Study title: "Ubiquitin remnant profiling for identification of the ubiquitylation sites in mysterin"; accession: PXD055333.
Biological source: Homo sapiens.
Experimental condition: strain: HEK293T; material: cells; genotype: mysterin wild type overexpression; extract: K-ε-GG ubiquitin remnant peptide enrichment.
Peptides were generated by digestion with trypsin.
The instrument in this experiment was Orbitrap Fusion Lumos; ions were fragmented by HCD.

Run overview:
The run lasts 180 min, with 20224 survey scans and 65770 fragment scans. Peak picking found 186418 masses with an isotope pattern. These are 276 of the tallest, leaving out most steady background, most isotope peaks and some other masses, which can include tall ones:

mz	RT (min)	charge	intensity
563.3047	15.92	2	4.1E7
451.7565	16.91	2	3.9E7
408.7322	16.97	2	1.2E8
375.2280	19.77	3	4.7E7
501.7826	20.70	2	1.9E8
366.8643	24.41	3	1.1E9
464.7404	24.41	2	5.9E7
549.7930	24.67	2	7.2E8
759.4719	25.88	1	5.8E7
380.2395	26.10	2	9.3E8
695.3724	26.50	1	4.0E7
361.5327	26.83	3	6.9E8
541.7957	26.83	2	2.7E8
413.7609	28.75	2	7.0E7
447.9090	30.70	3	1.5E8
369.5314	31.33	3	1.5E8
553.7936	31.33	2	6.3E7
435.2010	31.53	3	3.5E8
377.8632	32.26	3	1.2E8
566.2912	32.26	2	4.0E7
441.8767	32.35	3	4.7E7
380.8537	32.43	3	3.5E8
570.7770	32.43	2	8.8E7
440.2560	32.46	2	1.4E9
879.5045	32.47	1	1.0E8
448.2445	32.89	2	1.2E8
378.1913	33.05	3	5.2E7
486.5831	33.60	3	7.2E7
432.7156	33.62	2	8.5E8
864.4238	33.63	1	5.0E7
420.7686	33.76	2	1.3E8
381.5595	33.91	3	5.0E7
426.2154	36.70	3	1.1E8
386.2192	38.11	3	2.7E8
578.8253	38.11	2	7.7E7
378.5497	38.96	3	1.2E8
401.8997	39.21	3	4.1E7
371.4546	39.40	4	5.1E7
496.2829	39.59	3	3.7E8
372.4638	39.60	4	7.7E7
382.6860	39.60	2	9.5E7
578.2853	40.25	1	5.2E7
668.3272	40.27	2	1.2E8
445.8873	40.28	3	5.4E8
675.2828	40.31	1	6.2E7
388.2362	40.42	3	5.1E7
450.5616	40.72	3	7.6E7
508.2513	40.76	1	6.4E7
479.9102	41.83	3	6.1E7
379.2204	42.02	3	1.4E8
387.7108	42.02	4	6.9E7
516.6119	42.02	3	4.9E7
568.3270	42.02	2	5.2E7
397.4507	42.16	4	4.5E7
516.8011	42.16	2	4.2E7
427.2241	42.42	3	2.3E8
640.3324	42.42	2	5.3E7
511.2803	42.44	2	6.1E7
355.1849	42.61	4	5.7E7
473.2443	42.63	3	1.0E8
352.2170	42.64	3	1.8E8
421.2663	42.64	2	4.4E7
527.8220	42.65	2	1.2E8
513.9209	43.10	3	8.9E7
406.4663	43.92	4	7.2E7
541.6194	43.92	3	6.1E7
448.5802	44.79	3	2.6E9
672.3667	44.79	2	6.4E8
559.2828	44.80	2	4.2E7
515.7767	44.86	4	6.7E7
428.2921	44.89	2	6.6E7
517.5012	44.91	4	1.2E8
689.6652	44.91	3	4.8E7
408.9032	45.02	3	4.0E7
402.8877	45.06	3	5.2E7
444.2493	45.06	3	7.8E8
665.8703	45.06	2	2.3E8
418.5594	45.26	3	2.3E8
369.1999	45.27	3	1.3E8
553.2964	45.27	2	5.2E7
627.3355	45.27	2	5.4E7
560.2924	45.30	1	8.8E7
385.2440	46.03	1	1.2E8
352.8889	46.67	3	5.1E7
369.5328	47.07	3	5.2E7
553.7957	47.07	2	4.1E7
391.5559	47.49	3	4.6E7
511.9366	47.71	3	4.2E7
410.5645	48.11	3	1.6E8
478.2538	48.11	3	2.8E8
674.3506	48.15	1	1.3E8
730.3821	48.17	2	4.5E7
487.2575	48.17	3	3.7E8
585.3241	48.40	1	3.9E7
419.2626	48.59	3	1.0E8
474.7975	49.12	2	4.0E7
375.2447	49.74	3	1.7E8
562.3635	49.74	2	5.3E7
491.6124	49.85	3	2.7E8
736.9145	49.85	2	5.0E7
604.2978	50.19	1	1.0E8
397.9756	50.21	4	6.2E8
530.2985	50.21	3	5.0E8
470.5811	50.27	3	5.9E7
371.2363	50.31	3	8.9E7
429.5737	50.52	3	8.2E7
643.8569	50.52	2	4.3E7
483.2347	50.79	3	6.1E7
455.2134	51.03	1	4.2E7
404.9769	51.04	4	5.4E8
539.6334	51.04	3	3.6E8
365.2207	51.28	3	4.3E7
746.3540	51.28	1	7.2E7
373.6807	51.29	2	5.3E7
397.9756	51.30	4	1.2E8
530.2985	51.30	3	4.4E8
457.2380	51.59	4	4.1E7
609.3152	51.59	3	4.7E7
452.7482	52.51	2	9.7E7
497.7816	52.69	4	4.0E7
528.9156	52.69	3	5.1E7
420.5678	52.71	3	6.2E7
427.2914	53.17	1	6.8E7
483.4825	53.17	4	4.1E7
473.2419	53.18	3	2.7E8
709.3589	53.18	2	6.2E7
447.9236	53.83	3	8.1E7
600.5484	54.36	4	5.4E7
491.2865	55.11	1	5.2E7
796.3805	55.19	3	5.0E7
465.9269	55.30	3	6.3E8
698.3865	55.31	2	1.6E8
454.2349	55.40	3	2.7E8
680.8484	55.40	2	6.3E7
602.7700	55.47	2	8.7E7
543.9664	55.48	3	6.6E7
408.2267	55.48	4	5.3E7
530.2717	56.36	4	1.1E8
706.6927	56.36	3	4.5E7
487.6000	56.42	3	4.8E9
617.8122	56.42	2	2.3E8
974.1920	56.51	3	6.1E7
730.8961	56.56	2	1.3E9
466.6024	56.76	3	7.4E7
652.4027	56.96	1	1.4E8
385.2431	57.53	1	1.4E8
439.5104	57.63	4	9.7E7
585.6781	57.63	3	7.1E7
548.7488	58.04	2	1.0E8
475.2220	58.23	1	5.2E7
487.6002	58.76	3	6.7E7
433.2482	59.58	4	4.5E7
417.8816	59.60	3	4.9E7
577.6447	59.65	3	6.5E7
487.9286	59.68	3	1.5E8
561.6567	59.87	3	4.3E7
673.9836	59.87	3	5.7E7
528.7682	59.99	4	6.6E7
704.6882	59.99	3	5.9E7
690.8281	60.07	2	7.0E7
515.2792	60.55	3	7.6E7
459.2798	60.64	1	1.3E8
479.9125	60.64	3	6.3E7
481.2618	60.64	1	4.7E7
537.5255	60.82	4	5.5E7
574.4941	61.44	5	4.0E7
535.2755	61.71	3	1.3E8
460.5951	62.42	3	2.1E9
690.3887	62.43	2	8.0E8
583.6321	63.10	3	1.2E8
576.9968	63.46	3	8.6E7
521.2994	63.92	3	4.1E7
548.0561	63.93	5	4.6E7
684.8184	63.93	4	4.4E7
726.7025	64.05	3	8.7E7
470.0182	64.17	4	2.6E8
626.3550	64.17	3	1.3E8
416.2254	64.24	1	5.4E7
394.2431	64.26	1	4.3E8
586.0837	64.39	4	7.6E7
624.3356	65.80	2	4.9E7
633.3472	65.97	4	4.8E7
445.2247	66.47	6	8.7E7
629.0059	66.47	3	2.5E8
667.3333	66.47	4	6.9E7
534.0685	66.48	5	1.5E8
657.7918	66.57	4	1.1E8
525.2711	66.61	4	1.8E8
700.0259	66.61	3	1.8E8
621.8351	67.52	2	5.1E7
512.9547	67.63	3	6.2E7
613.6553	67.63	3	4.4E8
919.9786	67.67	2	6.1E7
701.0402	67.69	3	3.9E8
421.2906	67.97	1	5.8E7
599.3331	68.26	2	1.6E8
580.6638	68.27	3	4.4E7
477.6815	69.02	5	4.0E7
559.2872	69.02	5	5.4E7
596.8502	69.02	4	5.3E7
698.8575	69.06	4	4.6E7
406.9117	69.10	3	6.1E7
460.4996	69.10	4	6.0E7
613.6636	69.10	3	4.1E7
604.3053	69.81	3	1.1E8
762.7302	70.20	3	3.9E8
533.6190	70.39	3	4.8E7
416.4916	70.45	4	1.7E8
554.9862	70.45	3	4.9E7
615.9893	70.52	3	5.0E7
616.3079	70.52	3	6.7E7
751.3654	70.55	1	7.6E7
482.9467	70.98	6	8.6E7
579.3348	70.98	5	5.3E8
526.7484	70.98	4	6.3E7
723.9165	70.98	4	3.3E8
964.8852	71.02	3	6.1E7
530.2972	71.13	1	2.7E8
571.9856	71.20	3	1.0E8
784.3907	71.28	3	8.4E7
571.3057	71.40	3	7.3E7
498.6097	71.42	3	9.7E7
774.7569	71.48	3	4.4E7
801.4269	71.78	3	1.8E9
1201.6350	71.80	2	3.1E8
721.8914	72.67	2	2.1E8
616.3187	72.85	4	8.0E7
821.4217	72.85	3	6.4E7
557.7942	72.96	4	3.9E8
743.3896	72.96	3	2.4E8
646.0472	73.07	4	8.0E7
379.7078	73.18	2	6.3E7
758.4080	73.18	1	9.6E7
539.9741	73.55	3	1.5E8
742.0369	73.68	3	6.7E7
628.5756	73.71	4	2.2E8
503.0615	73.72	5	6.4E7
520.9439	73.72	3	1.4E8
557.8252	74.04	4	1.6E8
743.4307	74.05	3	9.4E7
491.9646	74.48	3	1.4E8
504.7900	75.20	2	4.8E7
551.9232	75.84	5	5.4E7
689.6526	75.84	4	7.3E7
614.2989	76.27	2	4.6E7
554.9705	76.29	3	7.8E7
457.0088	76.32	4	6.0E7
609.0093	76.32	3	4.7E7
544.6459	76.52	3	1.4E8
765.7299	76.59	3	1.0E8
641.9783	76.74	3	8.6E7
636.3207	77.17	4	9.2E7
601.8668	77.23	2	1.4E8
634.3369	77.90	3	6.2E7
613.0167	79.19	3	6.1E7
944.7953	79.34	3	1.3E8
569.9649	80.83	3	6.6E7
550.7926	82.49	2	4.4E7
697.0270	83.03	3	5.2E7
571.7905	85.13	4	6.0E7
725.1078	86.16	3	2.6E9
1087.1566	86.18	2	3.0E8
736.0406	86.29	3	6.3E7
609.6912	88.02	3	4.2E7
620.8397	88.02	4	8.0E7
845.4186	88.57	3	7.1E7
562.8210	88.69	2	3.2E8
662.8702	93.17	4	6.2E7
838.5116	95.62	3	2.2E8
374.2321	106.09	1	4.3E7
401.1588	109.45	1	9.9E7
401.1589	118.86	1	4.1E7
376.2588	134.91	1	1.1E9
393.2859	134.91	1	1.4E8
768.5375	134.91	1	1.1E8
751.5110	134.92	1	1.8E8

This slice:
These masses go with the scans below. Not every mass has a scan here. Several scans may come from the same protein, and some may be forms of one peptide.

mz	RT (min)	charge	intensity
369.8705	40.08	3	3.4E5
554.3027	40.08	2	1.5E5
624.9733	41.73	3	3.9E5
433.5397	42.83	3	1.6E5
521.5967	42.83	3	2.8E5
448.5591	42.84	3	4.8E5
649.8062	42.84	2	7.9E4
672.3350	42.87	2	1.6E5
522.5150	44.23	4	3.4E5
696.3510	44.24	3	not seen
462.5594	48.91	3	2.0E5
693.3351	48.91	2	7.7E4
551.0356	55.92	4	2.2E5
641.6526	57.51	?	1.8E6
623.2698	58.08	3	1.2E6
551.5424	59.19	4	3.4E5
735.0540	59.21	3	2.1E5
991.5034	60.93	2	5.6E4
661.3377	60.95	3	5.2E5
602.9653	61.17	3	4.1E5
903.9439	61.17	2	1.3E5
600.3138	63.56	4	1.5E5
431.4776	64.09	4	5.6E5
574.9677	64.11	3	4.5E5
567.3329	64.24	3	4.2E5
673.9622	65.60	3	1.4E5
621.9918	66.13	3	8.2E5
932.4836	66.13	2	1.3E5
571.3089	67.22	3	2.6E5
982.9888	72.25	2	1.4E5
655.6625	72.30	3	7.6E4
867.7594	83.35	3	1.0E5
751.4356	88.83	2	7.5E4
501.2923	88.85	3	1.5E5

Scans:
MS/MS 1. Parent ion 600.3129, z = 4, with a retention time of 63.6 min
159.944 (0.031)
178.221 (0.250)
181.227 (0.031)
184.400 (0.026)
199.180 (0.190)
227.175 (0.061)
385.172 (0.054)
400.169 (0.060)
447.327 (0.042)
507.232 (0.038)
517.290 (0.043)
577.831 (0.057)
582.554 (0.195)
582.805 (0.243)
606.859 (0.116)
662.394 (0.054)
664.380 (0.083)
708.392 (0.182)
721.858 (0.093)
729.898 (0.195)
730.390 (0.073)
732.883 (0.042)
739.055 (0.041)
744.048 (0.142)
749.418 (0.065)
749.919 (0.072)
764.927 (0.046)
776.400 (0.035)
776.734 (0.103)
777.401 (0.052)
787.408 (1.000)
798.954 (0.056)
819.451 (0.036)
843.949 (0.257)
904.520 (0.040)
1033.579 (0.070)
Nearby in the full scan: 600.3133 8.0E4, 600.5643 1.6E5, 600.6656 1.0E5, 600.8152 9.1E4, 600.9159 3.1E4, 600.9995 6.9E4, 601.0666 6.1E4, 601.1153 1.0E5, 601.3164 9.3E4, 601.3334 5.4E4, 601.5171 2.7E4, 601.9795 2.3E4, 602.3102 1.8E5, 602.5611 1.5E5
Candidate: APGSAGHYELPWVEK(gg)YRPVK
Assignment confidence: good, 85%
Competing matches: anything else (speculative, 15%)
Source protein: Replication factor C subunit 2 (RFC2, P35250)
What each peak is: 582.805 [y19++++ isotope], 582.554 [y19++++], 708.392 [y10++], 744.048 [y18+++], 1033.579 [y7], 662.394 [y5], 764.927 [y11++], 517.290 [y7++], 904.520 [y6], 776.400 [y19+++]

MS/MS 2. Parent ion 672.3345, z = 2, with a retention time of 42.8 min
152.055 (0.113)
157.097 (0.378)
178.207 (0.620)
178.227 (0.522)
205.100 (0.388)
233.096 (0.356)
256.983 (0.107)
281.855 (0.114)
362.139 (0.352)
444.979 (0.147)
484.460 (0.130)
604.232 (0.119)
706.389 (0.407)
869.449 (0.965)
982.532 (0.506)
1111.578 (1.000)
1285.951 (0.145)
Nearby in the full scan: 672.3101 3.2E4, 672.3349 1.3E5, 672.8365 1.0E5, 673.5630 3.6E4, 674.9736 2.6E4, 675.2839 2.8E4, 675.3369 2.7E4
Candidate: TMEIYSK(gg)TTR
Assignment confidence: good, 90%
Source protein: Replication factor C subunit 2 (RFC2, P35250)
What each peak is: 1111.578 [y8], 869.449 [y6], 982.532 [y7], 706.389 [y5], 205.100 [a2], 233.096 [b2], 362.139 [b3]

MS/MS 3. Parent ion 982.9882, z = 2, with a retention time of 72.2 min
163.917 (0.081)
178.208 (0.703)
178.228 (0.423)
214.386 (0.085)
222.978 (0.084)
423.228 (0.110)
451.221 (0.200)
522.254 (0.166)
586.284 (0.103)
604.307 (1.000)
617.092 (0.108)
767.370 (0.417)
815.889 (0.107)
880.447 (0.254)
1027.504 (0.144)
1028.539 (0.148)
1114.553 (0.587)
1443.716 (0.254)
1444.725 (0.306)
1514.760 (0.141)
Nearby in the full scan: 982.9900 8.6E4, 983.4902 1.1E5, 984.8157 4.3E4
Candidate: (pyro)-QEPIASK(gg)SFLYPGSSTR
Assignment confidence: good, 90%
Source protein: Denticleless protein homolog (DTL, Q9NZJ0)
What each peak is: 604.307 [y6], 1114.553 [y10], 767.370 [y7], 1444.725 [y12 isotope], 1443.716 [y12], 880.447 [y8], 451.221 [b4], 522.254 [b5], 1027.504 [y9], 1514.760 [y13], 586.284 [y6-H2O]

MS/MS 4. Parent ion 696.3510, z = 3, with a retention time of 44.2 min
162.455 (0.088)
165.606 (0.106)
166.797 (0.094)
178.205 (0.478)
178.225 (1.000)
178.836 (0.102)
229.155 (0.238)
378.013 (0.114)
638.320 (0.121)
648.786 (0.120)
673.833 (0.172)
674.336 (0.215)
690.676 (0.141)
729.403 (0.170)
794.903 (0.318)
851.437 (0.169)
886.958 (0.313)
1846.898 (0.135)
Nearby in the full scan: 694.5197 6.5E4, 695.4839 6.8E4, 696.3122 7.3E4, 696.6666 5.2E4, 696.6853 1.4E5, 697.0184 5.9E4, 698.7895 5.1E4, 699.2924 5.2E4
Candidate: NAEAIK(gg)AGGQINHDLHER
Assignment confidence: good, 90%
Source protein: Midasin (MDN1, Q9NU22)
What each peak is: 794.903 [y13++], 886.958 [y15++], 674.336 [y12++ isotope], 673.833 [y12++], 851.437 [y14++], 690.676 [precursor-NH3+++], 638.320 [y11++]

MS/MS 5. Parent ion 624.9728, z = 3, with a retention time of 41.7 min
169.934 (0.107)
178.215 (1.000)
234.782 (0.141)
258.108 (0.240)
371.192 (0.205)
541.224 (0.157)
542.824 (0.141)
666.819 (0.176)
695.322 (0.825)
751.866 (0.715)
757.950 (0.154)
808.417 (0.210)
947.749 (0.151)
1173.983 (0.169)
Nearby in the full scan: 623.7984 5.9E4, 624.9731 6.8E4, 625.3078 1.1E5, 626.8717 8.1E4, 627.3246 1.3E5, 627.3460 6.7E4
Candidate: AGELIGTC(cam)K(gg)GHQC(cam)SLK
Assignment confidence: fair, 65%
Competing matches: AGELIGTC(cam)KGHQC(cam)SLK(gg) (speculative, 25%)
Source protein: Denticleless protein homolog (DTL, Q9NZJ0)
What each peak is (first sequence): 695.322 [y11++], 751.866 [y12++], 258.108 [b3], 808.417 [y13++], 371.192 [b4], 666.819 [y10++]

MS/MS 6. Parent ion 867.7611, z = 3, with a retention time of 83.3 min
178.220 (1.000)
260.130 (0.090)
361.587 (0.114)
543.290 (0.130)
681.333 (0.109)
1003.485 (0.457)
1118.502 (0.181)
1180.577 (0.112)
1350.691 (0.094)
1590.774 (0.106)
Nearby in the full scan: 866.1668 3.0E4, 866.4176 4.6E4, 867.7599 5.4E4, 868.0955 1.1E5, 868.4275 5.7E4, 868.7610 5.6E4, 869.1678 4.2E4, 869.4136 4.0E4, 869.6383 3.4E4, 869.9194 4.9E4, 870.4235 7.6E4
Candidate: LQDELSDVIDIK(gg)DPDFTPAAER
Assignment confidence: tentative, 60%
Competing matches: anything else (tentative, 40%)
Source protein: Protein SHQ1 homolog (SHQ1, Q6PI26), if the peptide is right
What each peak is: 1003.485 [y9], 1118.502 [y10], 543.290 [y5], 1180.577 [y20++]

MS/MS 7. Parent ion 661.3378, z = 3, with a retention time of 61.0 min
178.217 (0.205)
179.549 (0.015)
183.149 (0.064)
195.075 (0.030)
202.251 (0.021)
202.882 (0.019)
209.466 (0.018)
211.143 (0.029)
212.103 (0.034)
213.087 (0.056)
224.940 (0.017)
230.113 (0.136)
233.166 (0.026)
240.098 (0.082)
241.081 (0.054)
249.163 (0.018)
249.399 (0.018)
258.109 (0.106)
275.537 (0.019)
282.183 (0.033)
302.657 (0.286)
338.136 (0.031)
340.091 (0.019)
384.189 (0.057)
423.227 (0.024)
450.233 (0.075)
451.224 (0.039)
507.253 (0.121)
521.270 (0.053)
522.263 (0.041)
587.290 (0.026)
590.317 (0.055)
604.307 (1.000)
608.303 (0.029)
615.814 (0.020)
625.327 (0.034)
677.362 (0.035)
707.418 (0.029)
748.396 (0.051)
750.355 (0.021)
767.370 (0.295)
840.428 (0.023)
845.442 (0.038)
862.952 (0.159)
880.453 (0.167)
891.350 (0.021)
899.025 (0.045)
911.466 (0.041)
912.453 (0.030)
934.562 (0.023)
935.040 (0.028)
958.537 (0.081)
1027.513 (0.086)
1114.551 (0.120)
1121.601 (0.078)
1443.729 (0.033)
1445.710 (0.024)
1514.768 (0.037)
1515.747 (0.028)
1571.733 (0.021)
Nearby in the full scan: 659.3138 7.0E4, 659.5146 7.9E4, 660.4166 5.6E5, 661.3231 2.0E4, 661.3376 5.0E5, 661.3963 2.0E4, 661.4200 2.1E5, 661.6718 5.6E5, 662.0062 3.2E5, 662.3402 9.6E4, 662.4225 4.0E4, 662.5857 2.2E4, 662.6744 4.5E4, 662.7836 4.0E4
Against scan 3, the neutral mass is about 17.03 Da heavier. Shared peaks include scan 3's y6, y7, y8, y9, y10, y12 and y13.
Candidate: QEPIASK(gg)SFLYPGSSTR
Assignment confidence: firm, 99%
Source protein: Denticleless protein homolog (DTL, Q9NZJ0)
What each peak is: 604.307 [y6], 767.370 [y7], 302.657 [y6++], 880.453 [y8], 862.952 [y15++], 230.113 [a2], 507.253 [y5], 1114.551 [y10], 258.109 [b2], 1027.513 [y9], 240.098 [b2-H2O], 450.233 [y4], 183.149 [internal-PI-CO], 384.189 [y7++], 241.081 [b2-NH3], 521.270 [b5-H2O], 522.263 [b5-NH3], 451.224 [b4-NH3], 1514.768 [y13], 282.183 [internal-PIA], 1443.729 [y12], 338.136 [b3-NH3], 608.303 [b6-H2O], 211.143 [internal-PI], 1515.747 [b13-NH3]

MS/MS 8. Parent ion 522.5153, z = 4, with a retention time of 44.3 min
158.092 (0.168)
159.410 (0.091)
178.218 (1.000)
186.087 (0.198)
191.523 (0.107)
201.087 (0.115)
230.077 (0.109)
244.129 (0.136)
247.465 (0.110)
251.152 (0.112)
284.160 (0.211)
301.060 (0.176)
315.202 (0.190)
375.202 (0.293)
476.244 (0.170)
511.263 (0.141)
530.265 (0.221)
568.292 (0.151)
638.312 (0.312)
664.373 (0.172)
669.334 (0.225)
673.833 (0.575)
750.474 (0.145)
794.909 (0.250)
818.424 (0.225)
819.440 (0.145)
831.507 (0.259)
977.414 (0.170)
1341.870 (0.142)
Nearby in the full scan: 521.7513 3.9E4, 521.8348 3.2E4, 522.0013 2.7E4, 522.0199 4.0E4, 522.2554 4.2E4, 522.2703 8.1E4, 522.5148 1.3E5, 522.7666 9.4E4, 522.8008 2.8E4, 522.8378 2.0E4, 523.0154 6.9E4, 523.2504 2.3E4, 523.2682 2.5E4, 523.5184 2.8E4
Same neutral mass as scan 4, in a different charge state and at about the same time. The peaks in common include that scan's y11++, y12++ and y13++.
Candidate: NAEAIK(gg)AGGQINHDLHER
Assignment confidence: good, 90%
Source protein: Midasin (MDN1, Q9NU22)
What each peak is: 673.833 [y12++], 638.312 [y11++], 794.909 [y13++], 669.334 [y5], 530.265 [y13+++], 186.087 [b2], 476.244 [y16++++], 158.092 [a2]

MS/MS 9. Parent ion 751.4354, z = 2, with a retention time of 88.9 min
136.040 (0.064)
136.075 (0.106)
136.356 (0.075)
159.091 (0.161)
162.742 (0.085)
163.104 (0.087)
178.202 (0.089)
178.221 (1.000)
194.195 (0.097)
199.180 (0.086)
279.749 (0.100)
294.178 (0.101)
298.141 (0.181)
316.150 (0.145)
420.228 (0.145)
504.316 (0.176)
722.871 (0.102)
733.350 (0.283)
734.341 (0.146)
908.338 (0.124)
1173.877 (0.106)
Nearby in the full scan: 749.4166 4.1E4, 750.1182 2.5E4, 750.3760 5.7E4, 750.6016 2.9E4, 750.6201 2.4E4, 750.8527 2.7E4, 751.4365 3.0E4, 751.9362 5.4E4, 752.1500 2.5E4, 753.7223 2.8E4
Candidate: DSILDIK(gg)VPIFK
Assignment confidence: good, 90%
Source protein: Midasin (MDN1, Q9NU22)
What each peak is: 298.141 [b3-H2O], 504.316 [y4], 316.150 [b3], 294.178 [y2]

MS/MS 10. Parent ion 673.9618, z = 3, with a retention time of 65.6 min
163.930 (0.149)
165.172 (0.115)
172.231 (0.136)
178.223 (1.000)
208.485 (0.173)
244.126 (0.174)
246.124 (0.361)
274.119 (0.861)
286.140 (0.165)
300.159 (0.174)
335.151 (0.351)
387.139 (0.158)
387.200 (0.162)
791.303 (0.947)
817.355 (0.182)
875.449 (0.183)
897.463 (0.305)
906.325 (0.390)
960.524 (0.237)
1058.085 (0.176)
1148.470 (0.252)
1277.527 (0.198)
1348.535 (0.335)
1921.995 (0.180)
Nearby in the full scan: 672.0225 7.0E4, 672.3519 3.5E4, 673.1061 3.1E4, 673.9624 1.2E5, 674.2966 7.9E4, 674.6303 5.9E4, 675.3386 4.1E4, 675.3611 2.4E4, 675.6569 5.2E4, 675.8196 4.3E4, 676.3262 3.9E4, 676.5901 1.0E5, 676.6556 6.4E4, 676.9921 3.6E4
Candidate: SWLADVAEK(gg)DPDEDC(cam)R
Assignment confidence: firm, 99%
Source protein: Telomere length regulation protein TEL2 homolog (TELO2, Q9Y4R8)
What each peak is: 791.303 [y6], 274.119 [b2], 906.325 [y7], 246.124 [a2], 335.151 [y2], 1348.535 [y10], 1148.470 [y8], 1277.527 [y9], 817.355 [y13++], 300.159 [internal-LAD], 286.140 [internal-ADV], 387.200 [b3]

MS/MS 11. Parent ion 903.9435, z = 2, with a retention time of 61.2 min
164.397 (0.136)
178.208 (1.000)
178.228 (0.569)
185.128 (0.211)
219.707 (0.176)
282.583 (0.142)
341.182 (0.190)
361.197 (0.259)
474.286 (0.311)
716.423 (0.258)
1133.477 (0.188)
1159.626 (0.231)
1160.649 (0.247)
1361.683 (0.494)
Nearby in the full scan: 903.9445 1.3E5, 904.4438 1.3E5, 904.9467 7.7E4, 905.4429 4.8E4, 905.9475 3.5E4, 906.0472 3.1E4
Candidate: IATC(cam)SDDNTLK(gg)IWR
Assignment confidence: good, 90%
Source protein: Denticleless protein homolog (DTL, Q9NZJ0)
What each peak is: 1361.683 [y10], 474.286 [y3], 361.197 [y2], 716.423 [y4], 1159.626 [y8], 185.128 [b2]

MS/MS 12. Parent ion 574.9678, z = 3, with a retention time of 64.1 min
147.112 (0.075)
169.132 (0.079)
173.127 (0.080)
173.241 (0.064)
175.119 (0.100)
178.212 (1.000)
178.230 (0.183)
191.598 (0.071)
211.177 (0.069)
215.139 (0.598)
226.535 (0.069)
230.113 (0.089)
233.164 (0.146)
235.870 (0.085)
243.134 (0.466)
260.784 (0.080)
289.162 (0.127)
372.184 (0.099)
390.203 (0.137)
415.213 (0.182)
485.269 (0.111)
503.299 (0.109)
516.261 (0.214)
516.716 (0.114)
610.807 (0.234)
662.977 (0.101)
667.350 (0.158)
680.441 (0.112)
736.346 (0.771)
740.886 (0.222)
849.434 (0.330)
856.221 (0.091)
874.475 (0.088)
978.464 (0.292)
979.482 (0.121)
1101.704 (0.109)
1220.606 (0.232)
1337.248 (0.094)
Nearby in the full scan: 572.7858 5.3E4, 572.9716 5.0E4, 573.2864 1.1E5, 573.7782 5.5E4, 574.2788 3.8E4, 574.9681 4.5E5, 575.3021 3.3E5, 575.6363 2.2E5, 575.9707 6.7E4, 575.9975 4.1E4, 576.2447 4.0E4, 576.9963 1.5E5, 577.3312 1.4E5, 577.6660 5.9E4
Candidate: LEFIK(gg)EIGYTHMK
Assignment confidence: firm, 99%
Source protein: Replication factor C subunit 2 (RFC2, P35250)
What each peak is: 736.346 [y6], 215.139 [a2], 243.134 [b2], 849.434 [y7], 978.464 [y8], 610.807 [y9++], 1220.606 [y9], 740.886 [y11++], 516.261 [y4], 415.213 [y3], 667.350 [y10++], 390.203 [b3], 503.299 [internal-FIK(gg)], 874.475 [b6], 147.112 [y1]

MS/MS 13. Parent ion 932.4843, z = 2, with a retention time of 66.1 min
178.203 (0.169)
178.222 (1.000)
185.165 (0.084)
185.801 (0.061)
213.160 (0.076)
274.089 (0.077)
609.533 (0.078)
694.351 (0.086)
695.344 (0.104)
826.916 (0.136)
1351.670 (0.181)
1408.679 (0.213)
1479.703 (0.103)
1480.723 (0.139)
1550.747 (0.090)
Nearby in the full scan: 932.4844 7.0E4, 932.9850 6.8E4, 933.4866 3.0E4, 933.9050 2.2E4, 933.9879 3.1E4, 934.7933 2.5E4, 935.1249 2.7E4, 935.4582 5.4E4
Candidate: LVTAAGDQTAK(gg)FWDVK
Assignment confidence: good, 90%
Source protein: Denticleless protein homolog (DTL, Q9NZJ0)
What each peak is: 1408.679 [y11], 1351.670 [y10], 1479.703 [y12], 1550.747 [y13], 694.351 [y5], 185.165 [a2], 213.160 [b2]

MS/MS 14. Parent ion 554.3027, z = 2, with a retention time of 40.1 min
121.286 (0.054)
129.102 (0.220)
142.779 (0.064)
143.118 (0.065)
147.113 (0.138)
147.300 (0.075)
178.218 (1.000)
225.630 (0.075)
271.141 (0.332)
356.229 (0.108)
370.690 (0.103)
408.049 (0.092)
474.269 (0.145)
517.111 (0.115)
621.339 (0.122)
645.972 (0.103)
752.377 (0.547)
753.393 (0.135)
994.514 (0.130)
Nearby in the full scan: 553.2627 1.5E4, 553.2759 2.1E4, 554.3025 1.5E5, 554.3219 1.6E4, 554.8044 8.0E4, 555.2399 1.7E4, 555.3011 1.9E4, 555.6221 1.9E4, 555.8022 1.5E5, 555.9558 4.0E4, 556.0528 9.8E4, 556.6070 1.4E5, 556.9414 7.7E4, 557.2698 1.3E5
Candidate: IK(gg)MFAQQK
Assignment confidence: firm, 99%
Source protein: Replication factor C subunit 2 (RFC2, P35250)
What each peak is: 752.377 [y6], 129.102 [y1-H2O], 474.269 [y4], 147.113 [y1], 994.514 [y7], 621.339 [y5], 356.229 [b2]

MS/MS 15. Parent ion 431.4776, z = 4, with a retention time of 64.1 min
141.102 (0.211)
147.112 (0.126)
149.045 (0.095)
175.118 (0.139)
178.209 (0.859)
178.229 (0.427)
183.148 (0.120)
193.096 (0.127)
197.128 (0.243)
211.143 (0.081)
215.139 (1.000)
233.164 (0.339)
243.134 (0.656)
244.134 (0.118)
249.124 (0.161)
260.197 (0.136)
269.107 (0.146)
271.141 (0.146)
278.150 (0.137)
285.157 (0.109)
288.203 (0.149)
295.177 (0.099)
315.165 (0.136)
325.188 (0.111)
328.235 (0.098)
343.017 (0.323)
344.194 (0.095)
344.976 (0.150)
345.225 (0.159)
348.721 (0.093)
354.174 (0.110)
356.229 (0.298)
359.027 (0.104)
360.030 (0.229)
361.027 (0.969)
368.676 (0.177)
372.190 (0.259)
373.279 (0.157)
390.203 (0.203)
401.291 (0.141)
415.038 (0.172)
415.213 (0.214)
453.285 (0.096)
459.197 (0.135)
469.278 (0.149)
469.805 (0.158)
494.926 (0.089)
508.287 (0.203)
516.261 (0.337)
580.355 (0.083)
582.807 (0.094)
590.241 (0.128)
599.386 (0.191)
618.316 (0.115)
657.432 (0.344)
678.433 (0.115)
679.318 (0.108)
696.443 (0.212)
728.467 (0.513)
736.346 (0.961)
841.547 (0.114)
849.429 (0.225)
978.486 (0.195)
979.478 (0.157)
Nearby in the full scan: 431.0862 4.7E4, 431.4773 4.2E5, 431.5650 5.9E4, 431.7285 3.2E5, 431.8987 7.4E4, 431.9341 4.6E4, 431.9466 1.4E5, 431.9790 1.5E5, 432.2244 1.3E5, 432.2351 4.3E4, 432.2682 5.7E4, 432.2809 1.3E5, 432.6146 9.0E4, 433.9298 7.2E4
The same neutral mass as scan 12, in a different charge state and at about the same time. The peaks in common include that scan's b2, b3, y1, y3, y4, y6 and y7.
Candidate: LEFIK(gg)EIGYTHMK
Assignment confidence: firm, 99%
Source protein: Replication factor C subunit 2 (RFC2, P35250)
What each peak is: 215.139 [a2], 736.346 [y6], 243.134 [b2], 516.261 [y4], 372.190 [b3-H2O], 849.429 [y7], 415.213 [y3], 390.203 [b3], 368.676 [y6++], 459.197 [internal-GYTH], 147.112 [y1], 679.318 [y5]

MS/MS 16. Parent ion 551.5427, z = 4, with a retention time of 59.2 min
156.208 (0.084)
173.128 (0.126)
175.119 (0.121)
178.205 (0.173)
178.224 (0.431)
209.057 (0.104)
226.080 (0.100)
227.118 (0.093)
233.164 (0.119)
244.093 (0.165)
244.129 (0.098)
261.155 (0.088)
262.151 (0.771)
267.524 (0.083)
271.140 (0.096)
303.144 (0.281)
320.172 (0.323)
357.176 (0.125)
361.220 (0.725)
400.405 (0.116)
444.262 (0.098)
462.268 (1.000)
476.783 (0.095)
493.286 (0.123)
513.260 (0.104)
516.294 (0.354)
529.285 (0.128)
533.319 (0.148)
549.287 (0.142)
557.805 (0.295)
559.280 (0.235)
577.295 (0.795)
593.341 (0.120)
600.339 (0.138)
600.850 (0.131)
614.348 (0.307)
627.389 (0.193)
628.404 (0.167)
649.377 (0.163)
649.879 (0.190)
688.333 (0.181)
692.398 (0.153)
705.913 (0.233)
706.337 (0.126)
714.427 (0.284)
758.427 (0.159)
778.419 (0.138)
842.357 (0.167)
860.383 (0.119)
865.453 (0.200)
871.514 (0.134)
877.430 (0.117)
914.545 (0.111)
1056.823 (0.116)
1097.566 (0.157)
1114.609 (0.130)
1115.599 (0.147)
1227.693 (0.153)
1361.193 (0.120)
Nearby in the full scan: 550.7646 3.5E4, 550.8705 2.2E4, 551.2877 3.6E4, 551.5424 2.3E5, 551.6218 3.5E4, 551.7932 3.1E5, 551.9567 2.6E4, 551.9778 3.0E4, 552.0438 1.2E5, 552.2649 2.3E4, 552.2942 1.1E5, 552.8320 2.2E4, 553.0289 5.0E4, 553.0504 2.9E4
Candidate: YRPVK(gg)LNEIVGNEDTVSR
Assignment confidence: firm, 99%
Source protein: Replication factor C subunit 2 (RFC2, P35250)
What each peak is: 462.268 [y4], 577.295 [y5], 262.151 [y2], 361.220 [y3], 516.294 [b4], 320.172 [b2], 614.348 [b9++], 557.805 [b8++], 303.144 [b2-NH3], 559.280 [y5-H2O], 688.333 [y6-H2O], 244.093 [internal-NE], 758.427 [b5], 1097.566 [b8-NH3], 1227.693 [b9], 692.398 [b11++], 549.287 [b8-NH3++], 871.514 [b6], 1114.609 [b8], 706.337 [y6], 357.176 [internal-LNE], 493.286 [b7++], 175.119 [y1], 860.383 [y8-NH3], 444.262 [y4-H2O], 271.140 [internal-VGN]

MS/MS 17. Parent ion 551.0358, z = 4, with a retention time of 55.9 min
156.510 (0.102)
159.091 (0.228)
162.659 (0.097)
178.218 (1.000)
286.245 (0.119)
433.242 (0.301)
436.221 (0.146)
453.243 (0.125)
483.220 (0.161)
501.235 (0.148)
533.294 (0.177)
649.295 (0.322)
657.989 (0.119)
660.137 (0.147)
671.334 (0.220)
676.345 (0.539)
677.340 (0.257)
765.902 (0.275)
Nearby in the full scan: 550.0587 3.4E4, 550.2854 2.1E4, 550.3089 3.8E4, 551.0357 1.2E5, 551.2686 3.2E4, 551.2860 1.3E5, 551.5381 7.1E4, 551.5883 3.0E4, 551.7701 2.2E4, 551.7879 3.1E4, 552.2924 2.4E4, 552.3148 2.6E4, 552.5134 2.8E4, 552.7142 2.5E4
Candidate: GLEEK(gg)PGGDKLSTVGWASQK
Assignment confidence: tentative, 60%
Competing matches: anything else (tentative, 40%)
Source protein: Denticleless protein homolog (DTL, Q9NZJ0), if the peptide is right
What each peak is: 676.345 [y6], 433.242 [y4], 765.902 [y15++], 159.091 [immonium W], 671.334 [b5]

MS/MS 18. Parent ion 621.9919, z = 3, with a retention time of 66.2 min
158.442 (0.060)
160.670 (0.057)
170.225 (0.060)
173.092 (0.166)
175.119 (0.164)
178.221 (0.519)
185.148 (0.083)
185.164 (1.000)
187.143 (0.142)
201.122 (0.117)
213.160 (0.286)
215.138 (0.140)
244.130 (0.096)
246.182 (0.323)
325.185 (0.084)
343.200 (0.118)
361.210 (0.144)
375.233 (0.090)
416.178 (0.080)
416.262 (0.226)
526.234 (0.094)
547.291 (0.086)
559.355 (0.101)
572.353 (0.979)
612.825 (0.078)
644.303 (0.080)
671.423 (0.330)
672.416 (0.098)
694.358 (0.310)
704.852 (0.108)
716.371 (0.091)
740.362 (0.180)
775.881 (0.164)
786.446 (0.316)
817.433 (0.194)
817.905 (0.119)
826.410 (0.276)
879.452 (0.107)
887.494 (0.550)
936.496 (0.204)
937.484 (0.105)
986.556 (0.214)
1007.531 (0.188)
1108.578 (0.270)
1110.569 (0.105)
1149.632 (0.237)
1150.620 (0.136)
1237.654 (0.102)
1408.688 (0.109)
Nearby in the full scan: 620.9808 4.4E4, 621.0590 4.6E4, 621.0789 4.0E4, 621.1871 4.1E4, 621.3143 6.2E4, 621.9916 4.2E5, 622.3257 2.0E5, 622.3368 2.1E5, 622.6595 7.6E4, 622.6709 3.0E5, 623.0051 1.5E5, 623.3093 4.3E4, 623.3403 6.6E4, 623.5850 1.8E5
Same neutral mass as scan 13, in a different charge state and at about the same time. Recurring here: scan 13's b2, y5 and y11.
Candidate: LVTAAGDQTAK(gg)FWDVK
Assignment confidence: firm, 99%
Source protein: Denticleless protein homolog (DTL, Q9NZJ0)
What each peak is: 185.164 [a2], 246.182 [y2], 694.358 [y5], 213.160 [b2], 826.410 [y14++], 1108.578 [y8], 936.496 [y6], 1007.531 [y7], 740.362 [y12++], 775.881 [y13++], 361.210 [y3], 817.905 [y14-NH3++], 343.200 [y3-H2O], 1408.688 [y11], 704.852 [y11++], 244.130 [internal-TAA], 547.291 [y4], 416.178 [internal-DQTA]

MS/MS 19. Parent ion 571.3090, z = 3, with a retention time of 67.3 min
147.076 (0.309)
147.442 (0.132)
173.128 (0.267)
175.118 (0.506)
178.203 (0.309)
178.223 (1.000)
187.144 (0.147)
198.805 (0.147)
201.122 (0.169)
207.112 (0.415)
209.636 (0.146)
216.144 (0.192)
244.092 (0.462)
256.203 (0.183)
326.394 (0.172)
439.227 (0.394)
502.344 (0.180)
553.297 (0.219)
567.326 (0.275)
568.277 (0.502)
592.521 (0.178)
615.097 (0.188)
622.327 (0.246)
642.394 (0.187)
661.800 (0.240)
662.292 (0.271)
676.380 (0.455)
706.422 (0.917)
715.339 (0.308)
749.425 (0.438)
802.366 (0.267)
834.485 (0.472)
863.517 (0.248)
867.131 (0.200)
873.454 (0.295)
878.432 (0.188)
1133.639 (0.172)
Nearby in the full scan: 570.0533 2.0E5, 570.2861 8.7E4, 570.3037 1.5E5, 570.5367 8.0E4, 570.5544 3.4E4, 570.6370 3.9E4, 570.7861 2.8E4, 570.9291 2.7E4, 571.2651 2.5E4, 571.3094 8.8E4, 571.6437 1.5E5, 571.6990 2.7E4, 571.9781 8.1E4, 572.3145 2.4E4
Candidate: SSSVFAGK(gg)QGFITLR
Assignment confidence: good, 90%
Source protein: Midasin (MDN1, Q9NU22)
What each peak is: 706.422 [y6], 175.118 [y1], 834.485 [y7], 244.092 [b3-H2O], 676.380 [y11++], 147.076 [a2], 567.326 [y9++], 878.432 [b8], 502.344 [y4], 1133.639 [y9]

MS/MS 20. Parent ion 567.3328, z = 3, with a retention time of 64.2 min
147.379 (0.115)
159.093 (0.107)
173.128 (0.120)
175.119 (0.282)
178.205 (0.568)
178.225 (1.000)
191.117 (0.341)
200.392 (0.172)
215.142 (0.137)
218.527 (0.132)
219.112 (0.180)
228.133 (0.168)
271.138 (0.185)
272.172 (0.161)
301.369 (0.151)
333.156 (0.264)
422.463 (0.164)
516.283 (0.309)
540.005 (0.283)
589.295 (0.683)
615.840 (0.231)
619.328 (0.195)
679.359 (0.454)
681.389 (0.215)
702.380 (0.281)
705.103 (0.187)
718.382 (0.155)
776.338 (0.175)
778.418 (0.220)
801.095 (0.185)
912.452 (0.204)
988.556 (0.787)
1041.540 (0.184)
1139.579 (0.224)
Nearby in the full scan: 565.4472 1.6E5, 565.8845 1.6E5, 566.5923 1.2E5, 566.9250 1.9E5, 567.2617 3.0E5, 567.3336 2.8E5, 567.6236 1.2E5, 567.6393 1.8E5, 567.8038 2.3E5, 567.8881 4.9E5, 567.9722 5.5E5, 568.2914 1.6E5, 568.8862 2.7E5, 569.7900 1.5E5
Candidate: GVTIVK(gg)PIVYGNVAR
Assignment confidence: good, 90%
Source protein: YEATS domain-containing protein 4 (YEATS4, O95619)
What each peak is: 988.556 [y9], 679.359 [y6], 516.283 [y5], 175.119 [y1], 615.840 [y10++], 778.418 [y7], 271.138 [internal-GNV]

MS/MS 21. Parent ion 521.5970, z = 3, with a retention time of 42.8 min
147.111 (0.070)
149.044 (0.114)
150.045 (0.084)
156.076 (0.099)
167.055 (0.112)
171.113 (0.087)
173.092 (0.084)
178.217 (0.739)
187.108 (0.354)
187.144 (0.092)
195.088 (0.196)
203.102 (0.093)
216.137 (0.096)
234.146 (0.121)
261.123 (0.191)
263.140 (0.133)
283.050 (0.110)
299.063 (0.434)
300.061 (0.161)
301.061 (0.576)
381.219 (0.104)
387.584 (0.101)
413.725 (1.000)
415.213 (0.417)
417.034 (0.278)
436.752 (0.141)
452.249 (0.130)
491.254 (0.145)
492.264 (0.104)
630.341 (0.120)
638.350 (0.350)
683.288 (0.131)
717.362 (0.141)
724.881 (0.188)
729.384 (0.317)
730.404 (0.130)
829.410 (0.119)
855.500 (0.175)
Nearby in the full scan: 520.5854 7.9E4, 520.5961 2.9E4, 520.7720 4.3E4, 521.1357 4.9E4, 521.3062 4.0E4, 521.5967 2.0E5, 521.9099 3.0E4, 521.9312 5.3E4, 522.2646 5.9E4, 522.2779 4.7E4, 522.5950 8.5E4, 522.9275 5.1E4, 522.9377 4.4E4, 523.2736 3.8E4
Candidate: GHQC(cam)SLK(gg)SVAFSK
Assignment confidence: good, 90%
Source protein: Denticleless protein homolog (DTL, Q9NZJ0)
What each peak is: 638.350 [y6], 195.088 [b2], 683.288 [b6], 452.249 [y4], 234.146 [y2], 381.219 [y3], 216.137 [y2-H2O], 147.111 [y1]

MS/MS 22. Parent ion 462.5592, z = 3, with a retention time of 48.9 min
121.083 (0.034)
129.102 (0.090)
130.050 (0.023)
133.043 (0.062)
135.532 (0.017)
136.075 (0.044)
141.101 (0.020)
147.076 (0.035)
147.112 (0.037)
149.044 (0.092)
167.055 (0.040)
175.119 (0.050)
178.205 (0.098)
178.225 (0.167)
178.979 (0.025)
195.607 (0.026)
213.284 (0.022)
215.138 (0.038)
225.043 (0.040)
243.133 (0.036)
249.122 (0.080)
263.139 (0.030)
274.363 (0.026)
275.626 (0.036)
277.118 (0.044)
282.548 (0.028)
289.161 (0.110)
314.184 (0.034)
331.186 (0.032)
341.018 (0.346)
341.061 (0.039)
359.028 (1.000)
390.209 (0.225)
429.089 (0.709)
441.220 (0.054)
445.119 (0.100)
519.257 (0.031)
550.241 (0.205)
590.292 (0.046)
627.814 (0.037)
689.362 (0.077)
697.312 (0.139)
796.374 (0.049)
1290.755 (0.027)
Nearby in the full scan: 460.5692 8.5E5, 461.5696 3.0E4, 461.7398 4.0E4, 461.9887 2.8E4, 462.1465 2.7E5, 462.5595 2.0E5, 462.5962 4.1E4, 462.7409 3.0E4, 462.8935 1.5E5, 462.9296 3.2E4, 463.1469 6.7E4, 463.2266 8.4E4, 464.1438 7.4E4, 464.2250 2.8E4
Candidate: FEK(gg)AVFC(cam)TGGR
Assignment confidence: firm, 99%
Source protein: Denticleless protein homolog (DTL, Q9NZJ0)
What each peak is: 390.209 [y4], 550.241 [y5], 697.312 [y6], 289.161 [y3], 249.122 [a2], 689.362 [b5], 133.043 [immonium C(cam)], 175.119 [y1], 796.374 [y7], 590.292 [b4], 277.118 [b2], 275.626 [y5++], 519.257 [b3], 195.607 [y4++]

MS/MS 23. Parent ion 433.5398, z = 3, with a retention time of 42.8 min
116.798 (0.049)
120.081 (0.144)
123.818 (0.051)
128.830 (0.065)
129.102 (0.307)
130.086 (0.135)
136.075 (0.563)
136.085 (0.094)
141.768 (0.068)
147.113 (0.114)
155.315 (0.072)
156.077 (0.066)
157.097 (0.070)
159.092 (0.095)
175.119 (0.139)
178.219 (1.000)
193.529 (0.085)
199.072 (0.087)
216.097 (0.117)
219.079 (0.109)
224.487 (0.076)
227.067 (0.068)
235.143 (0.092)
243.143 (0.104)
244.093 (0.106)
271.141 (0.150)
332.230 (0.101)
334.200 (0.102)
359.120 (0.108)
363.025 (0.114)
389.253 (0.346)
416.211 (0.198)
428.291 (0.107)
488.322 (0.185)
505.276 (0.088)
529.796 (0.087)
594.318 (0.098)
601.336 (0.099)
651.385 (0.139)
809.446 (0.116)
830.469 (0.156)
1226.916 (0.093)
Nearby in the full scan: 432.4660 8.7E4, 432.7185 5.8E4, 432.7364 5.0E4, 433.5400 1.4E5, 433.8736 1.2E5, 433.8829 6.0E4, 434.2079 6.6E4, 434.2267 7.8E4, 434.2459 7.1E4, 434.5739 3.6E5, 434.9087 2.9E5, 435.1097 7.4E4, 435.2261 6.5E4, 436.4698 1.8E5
Candidate: NEDMSAYVK(gg)K
Assignment confidence: firm, 99%
Source protein: YEATS domain-containing protein 4 (YEATS4, O95619)
What each peak is: 136.075 [immonium Y], 389.253 [y2], 129.102 [y1-H2O], 488.322 [y3], 651.385 [y4], 130.086 [y1-NH3], 216.097 [a2], 809.446 [y6], 147.113 [y1], 359.120 [b3], 244.093 [b2], 505.276 [internal-YVK(gg)], 227.067 [b2-NH3]

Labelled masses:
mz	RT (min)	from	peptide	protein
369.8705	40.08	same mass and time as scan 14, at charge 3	IK(gg)MFAQQK	RFC2
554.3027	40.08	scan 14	IK(gg)MFAQQK	RFC2
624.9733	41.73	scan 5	AGELIGTC(cam)K(gg)GHQC(cam)SLK (site uncertain)	DTL
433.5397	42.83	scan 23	NEDMSAYVK(gg)K	YEATS4
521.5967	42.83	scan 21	GHQC(cam)SLK(gg)SVAFSK	DTL
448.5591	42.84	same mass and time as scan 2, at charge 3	TMEIYSK(gg)TTR	RFC2
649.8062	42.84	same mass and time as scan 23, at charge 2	NEDMSAYVK(gg)K	YEATS4
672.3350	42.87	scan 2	TMEIYSK(gg)TTR	RFC2
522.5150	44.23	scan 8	NAEAIK(gg)AGGQINHDLHER	MDN1
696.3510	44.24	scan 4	NAEAIK(gg)AGGQINHDLHER	MDN1
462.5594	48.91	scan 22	FEK(gg)AVFC(cam)TGGR	DTL
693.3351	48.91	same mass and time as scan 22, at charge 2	FEK(gg)AVFC(cam)TGGR	DTL
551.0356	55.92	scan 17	GLEEK(gg)PGGDKLSTVGWASQK (uncertain)	DTL, if the peptide is right
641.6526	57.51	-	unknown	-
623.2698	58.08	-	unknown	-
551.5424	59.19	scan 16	YRPVK(gg)LNEIVGNEDTVSR	RFC2
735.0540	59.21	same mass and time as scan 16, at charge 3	YRPVK(gg)LNEIVGNEDTVSR	RFC2
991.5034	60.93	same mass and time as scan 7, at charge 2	QEPIASK(gg)SFLYPGSSTR	DTL
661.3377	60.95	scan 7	QEPIASK(gg)SFLYPGSSTR	DTL
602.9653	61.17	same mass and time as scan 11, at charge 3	IATC(cam)SDDNTLK(gg)IWR	DTL
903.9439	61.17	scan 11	IATC(cam)SDDNTLK(gg)IWR	DTL
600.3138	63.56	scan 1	APGSAGHYELPWVEK(gg)YRPVK	RFC2
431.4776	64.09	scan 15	LEFIK(gg)EIGYTHMK	RFC2
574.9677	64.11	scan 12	LEFIK(gg)EIGYTHMK	RFC2
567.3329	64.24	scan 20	GVTIVK(gg)PIVYGNVAR	YEATS4
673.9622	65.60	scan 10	SWLADVAEK(gg)DPDEDC(cam)R	TELO2
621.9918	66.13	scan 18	LVTAAGDQTAK(gg)FWDVK	DTL
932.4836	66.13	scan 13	LVTAAGDQTAK(gg)FWDVK	DTL
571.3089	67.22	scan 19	SSSVFAGK(gg)QGFITLR	MDN1
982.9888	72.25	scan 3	(pyro)-QEPIASK(gg)SFLYPGSSTR	DTL
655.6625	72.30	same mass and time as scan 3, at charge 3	(pyro)-QEPIASK(gg)SFLYPGSSTR	DTL
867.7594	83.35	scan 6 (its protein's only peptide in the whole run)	LQDELSDVIDIK(gg)DPDFTPAAER (uncertain)	SHQ1, if the peptide is right (rests on one peptide)
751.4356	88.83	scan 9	DSILDIK(gg)VPIFK	MDN1
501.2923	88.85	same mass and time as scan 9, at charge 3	DSILDIK(gg)VPIFK	MDN1

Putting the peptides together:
- Scans 1, 2, 12, 14, 15 and 16: 5 peptides of Replication factor C subunit 2 (RFC2, P35250). These scans cover residues 27-59, 120-127, 157-166 and 314-326 of its 354 residues.
- Scans 3, 5, 7, 11, 13, 18, 21 and 22: 6 peptides of Denticleless protein homolog (DTL, Q9NZJ0). These scans cover residues 113-161, 254-270 and 376-389 of its 730 residues. Scan 17 may belong here too.
- Scans 4, 8, 9 and 19: 3 peptides of Midasin (MDN1, Q9NU22). These scans cover residues 76-93, 1259-1273 and 5535-5546 of its 5596 residues.
- Scans 20 and 23: 2 peptides of YEATS domain-containing protein 4 (YEATS4, O95619). These scans cover residues 18-32 and 56-65 of its 227 residues.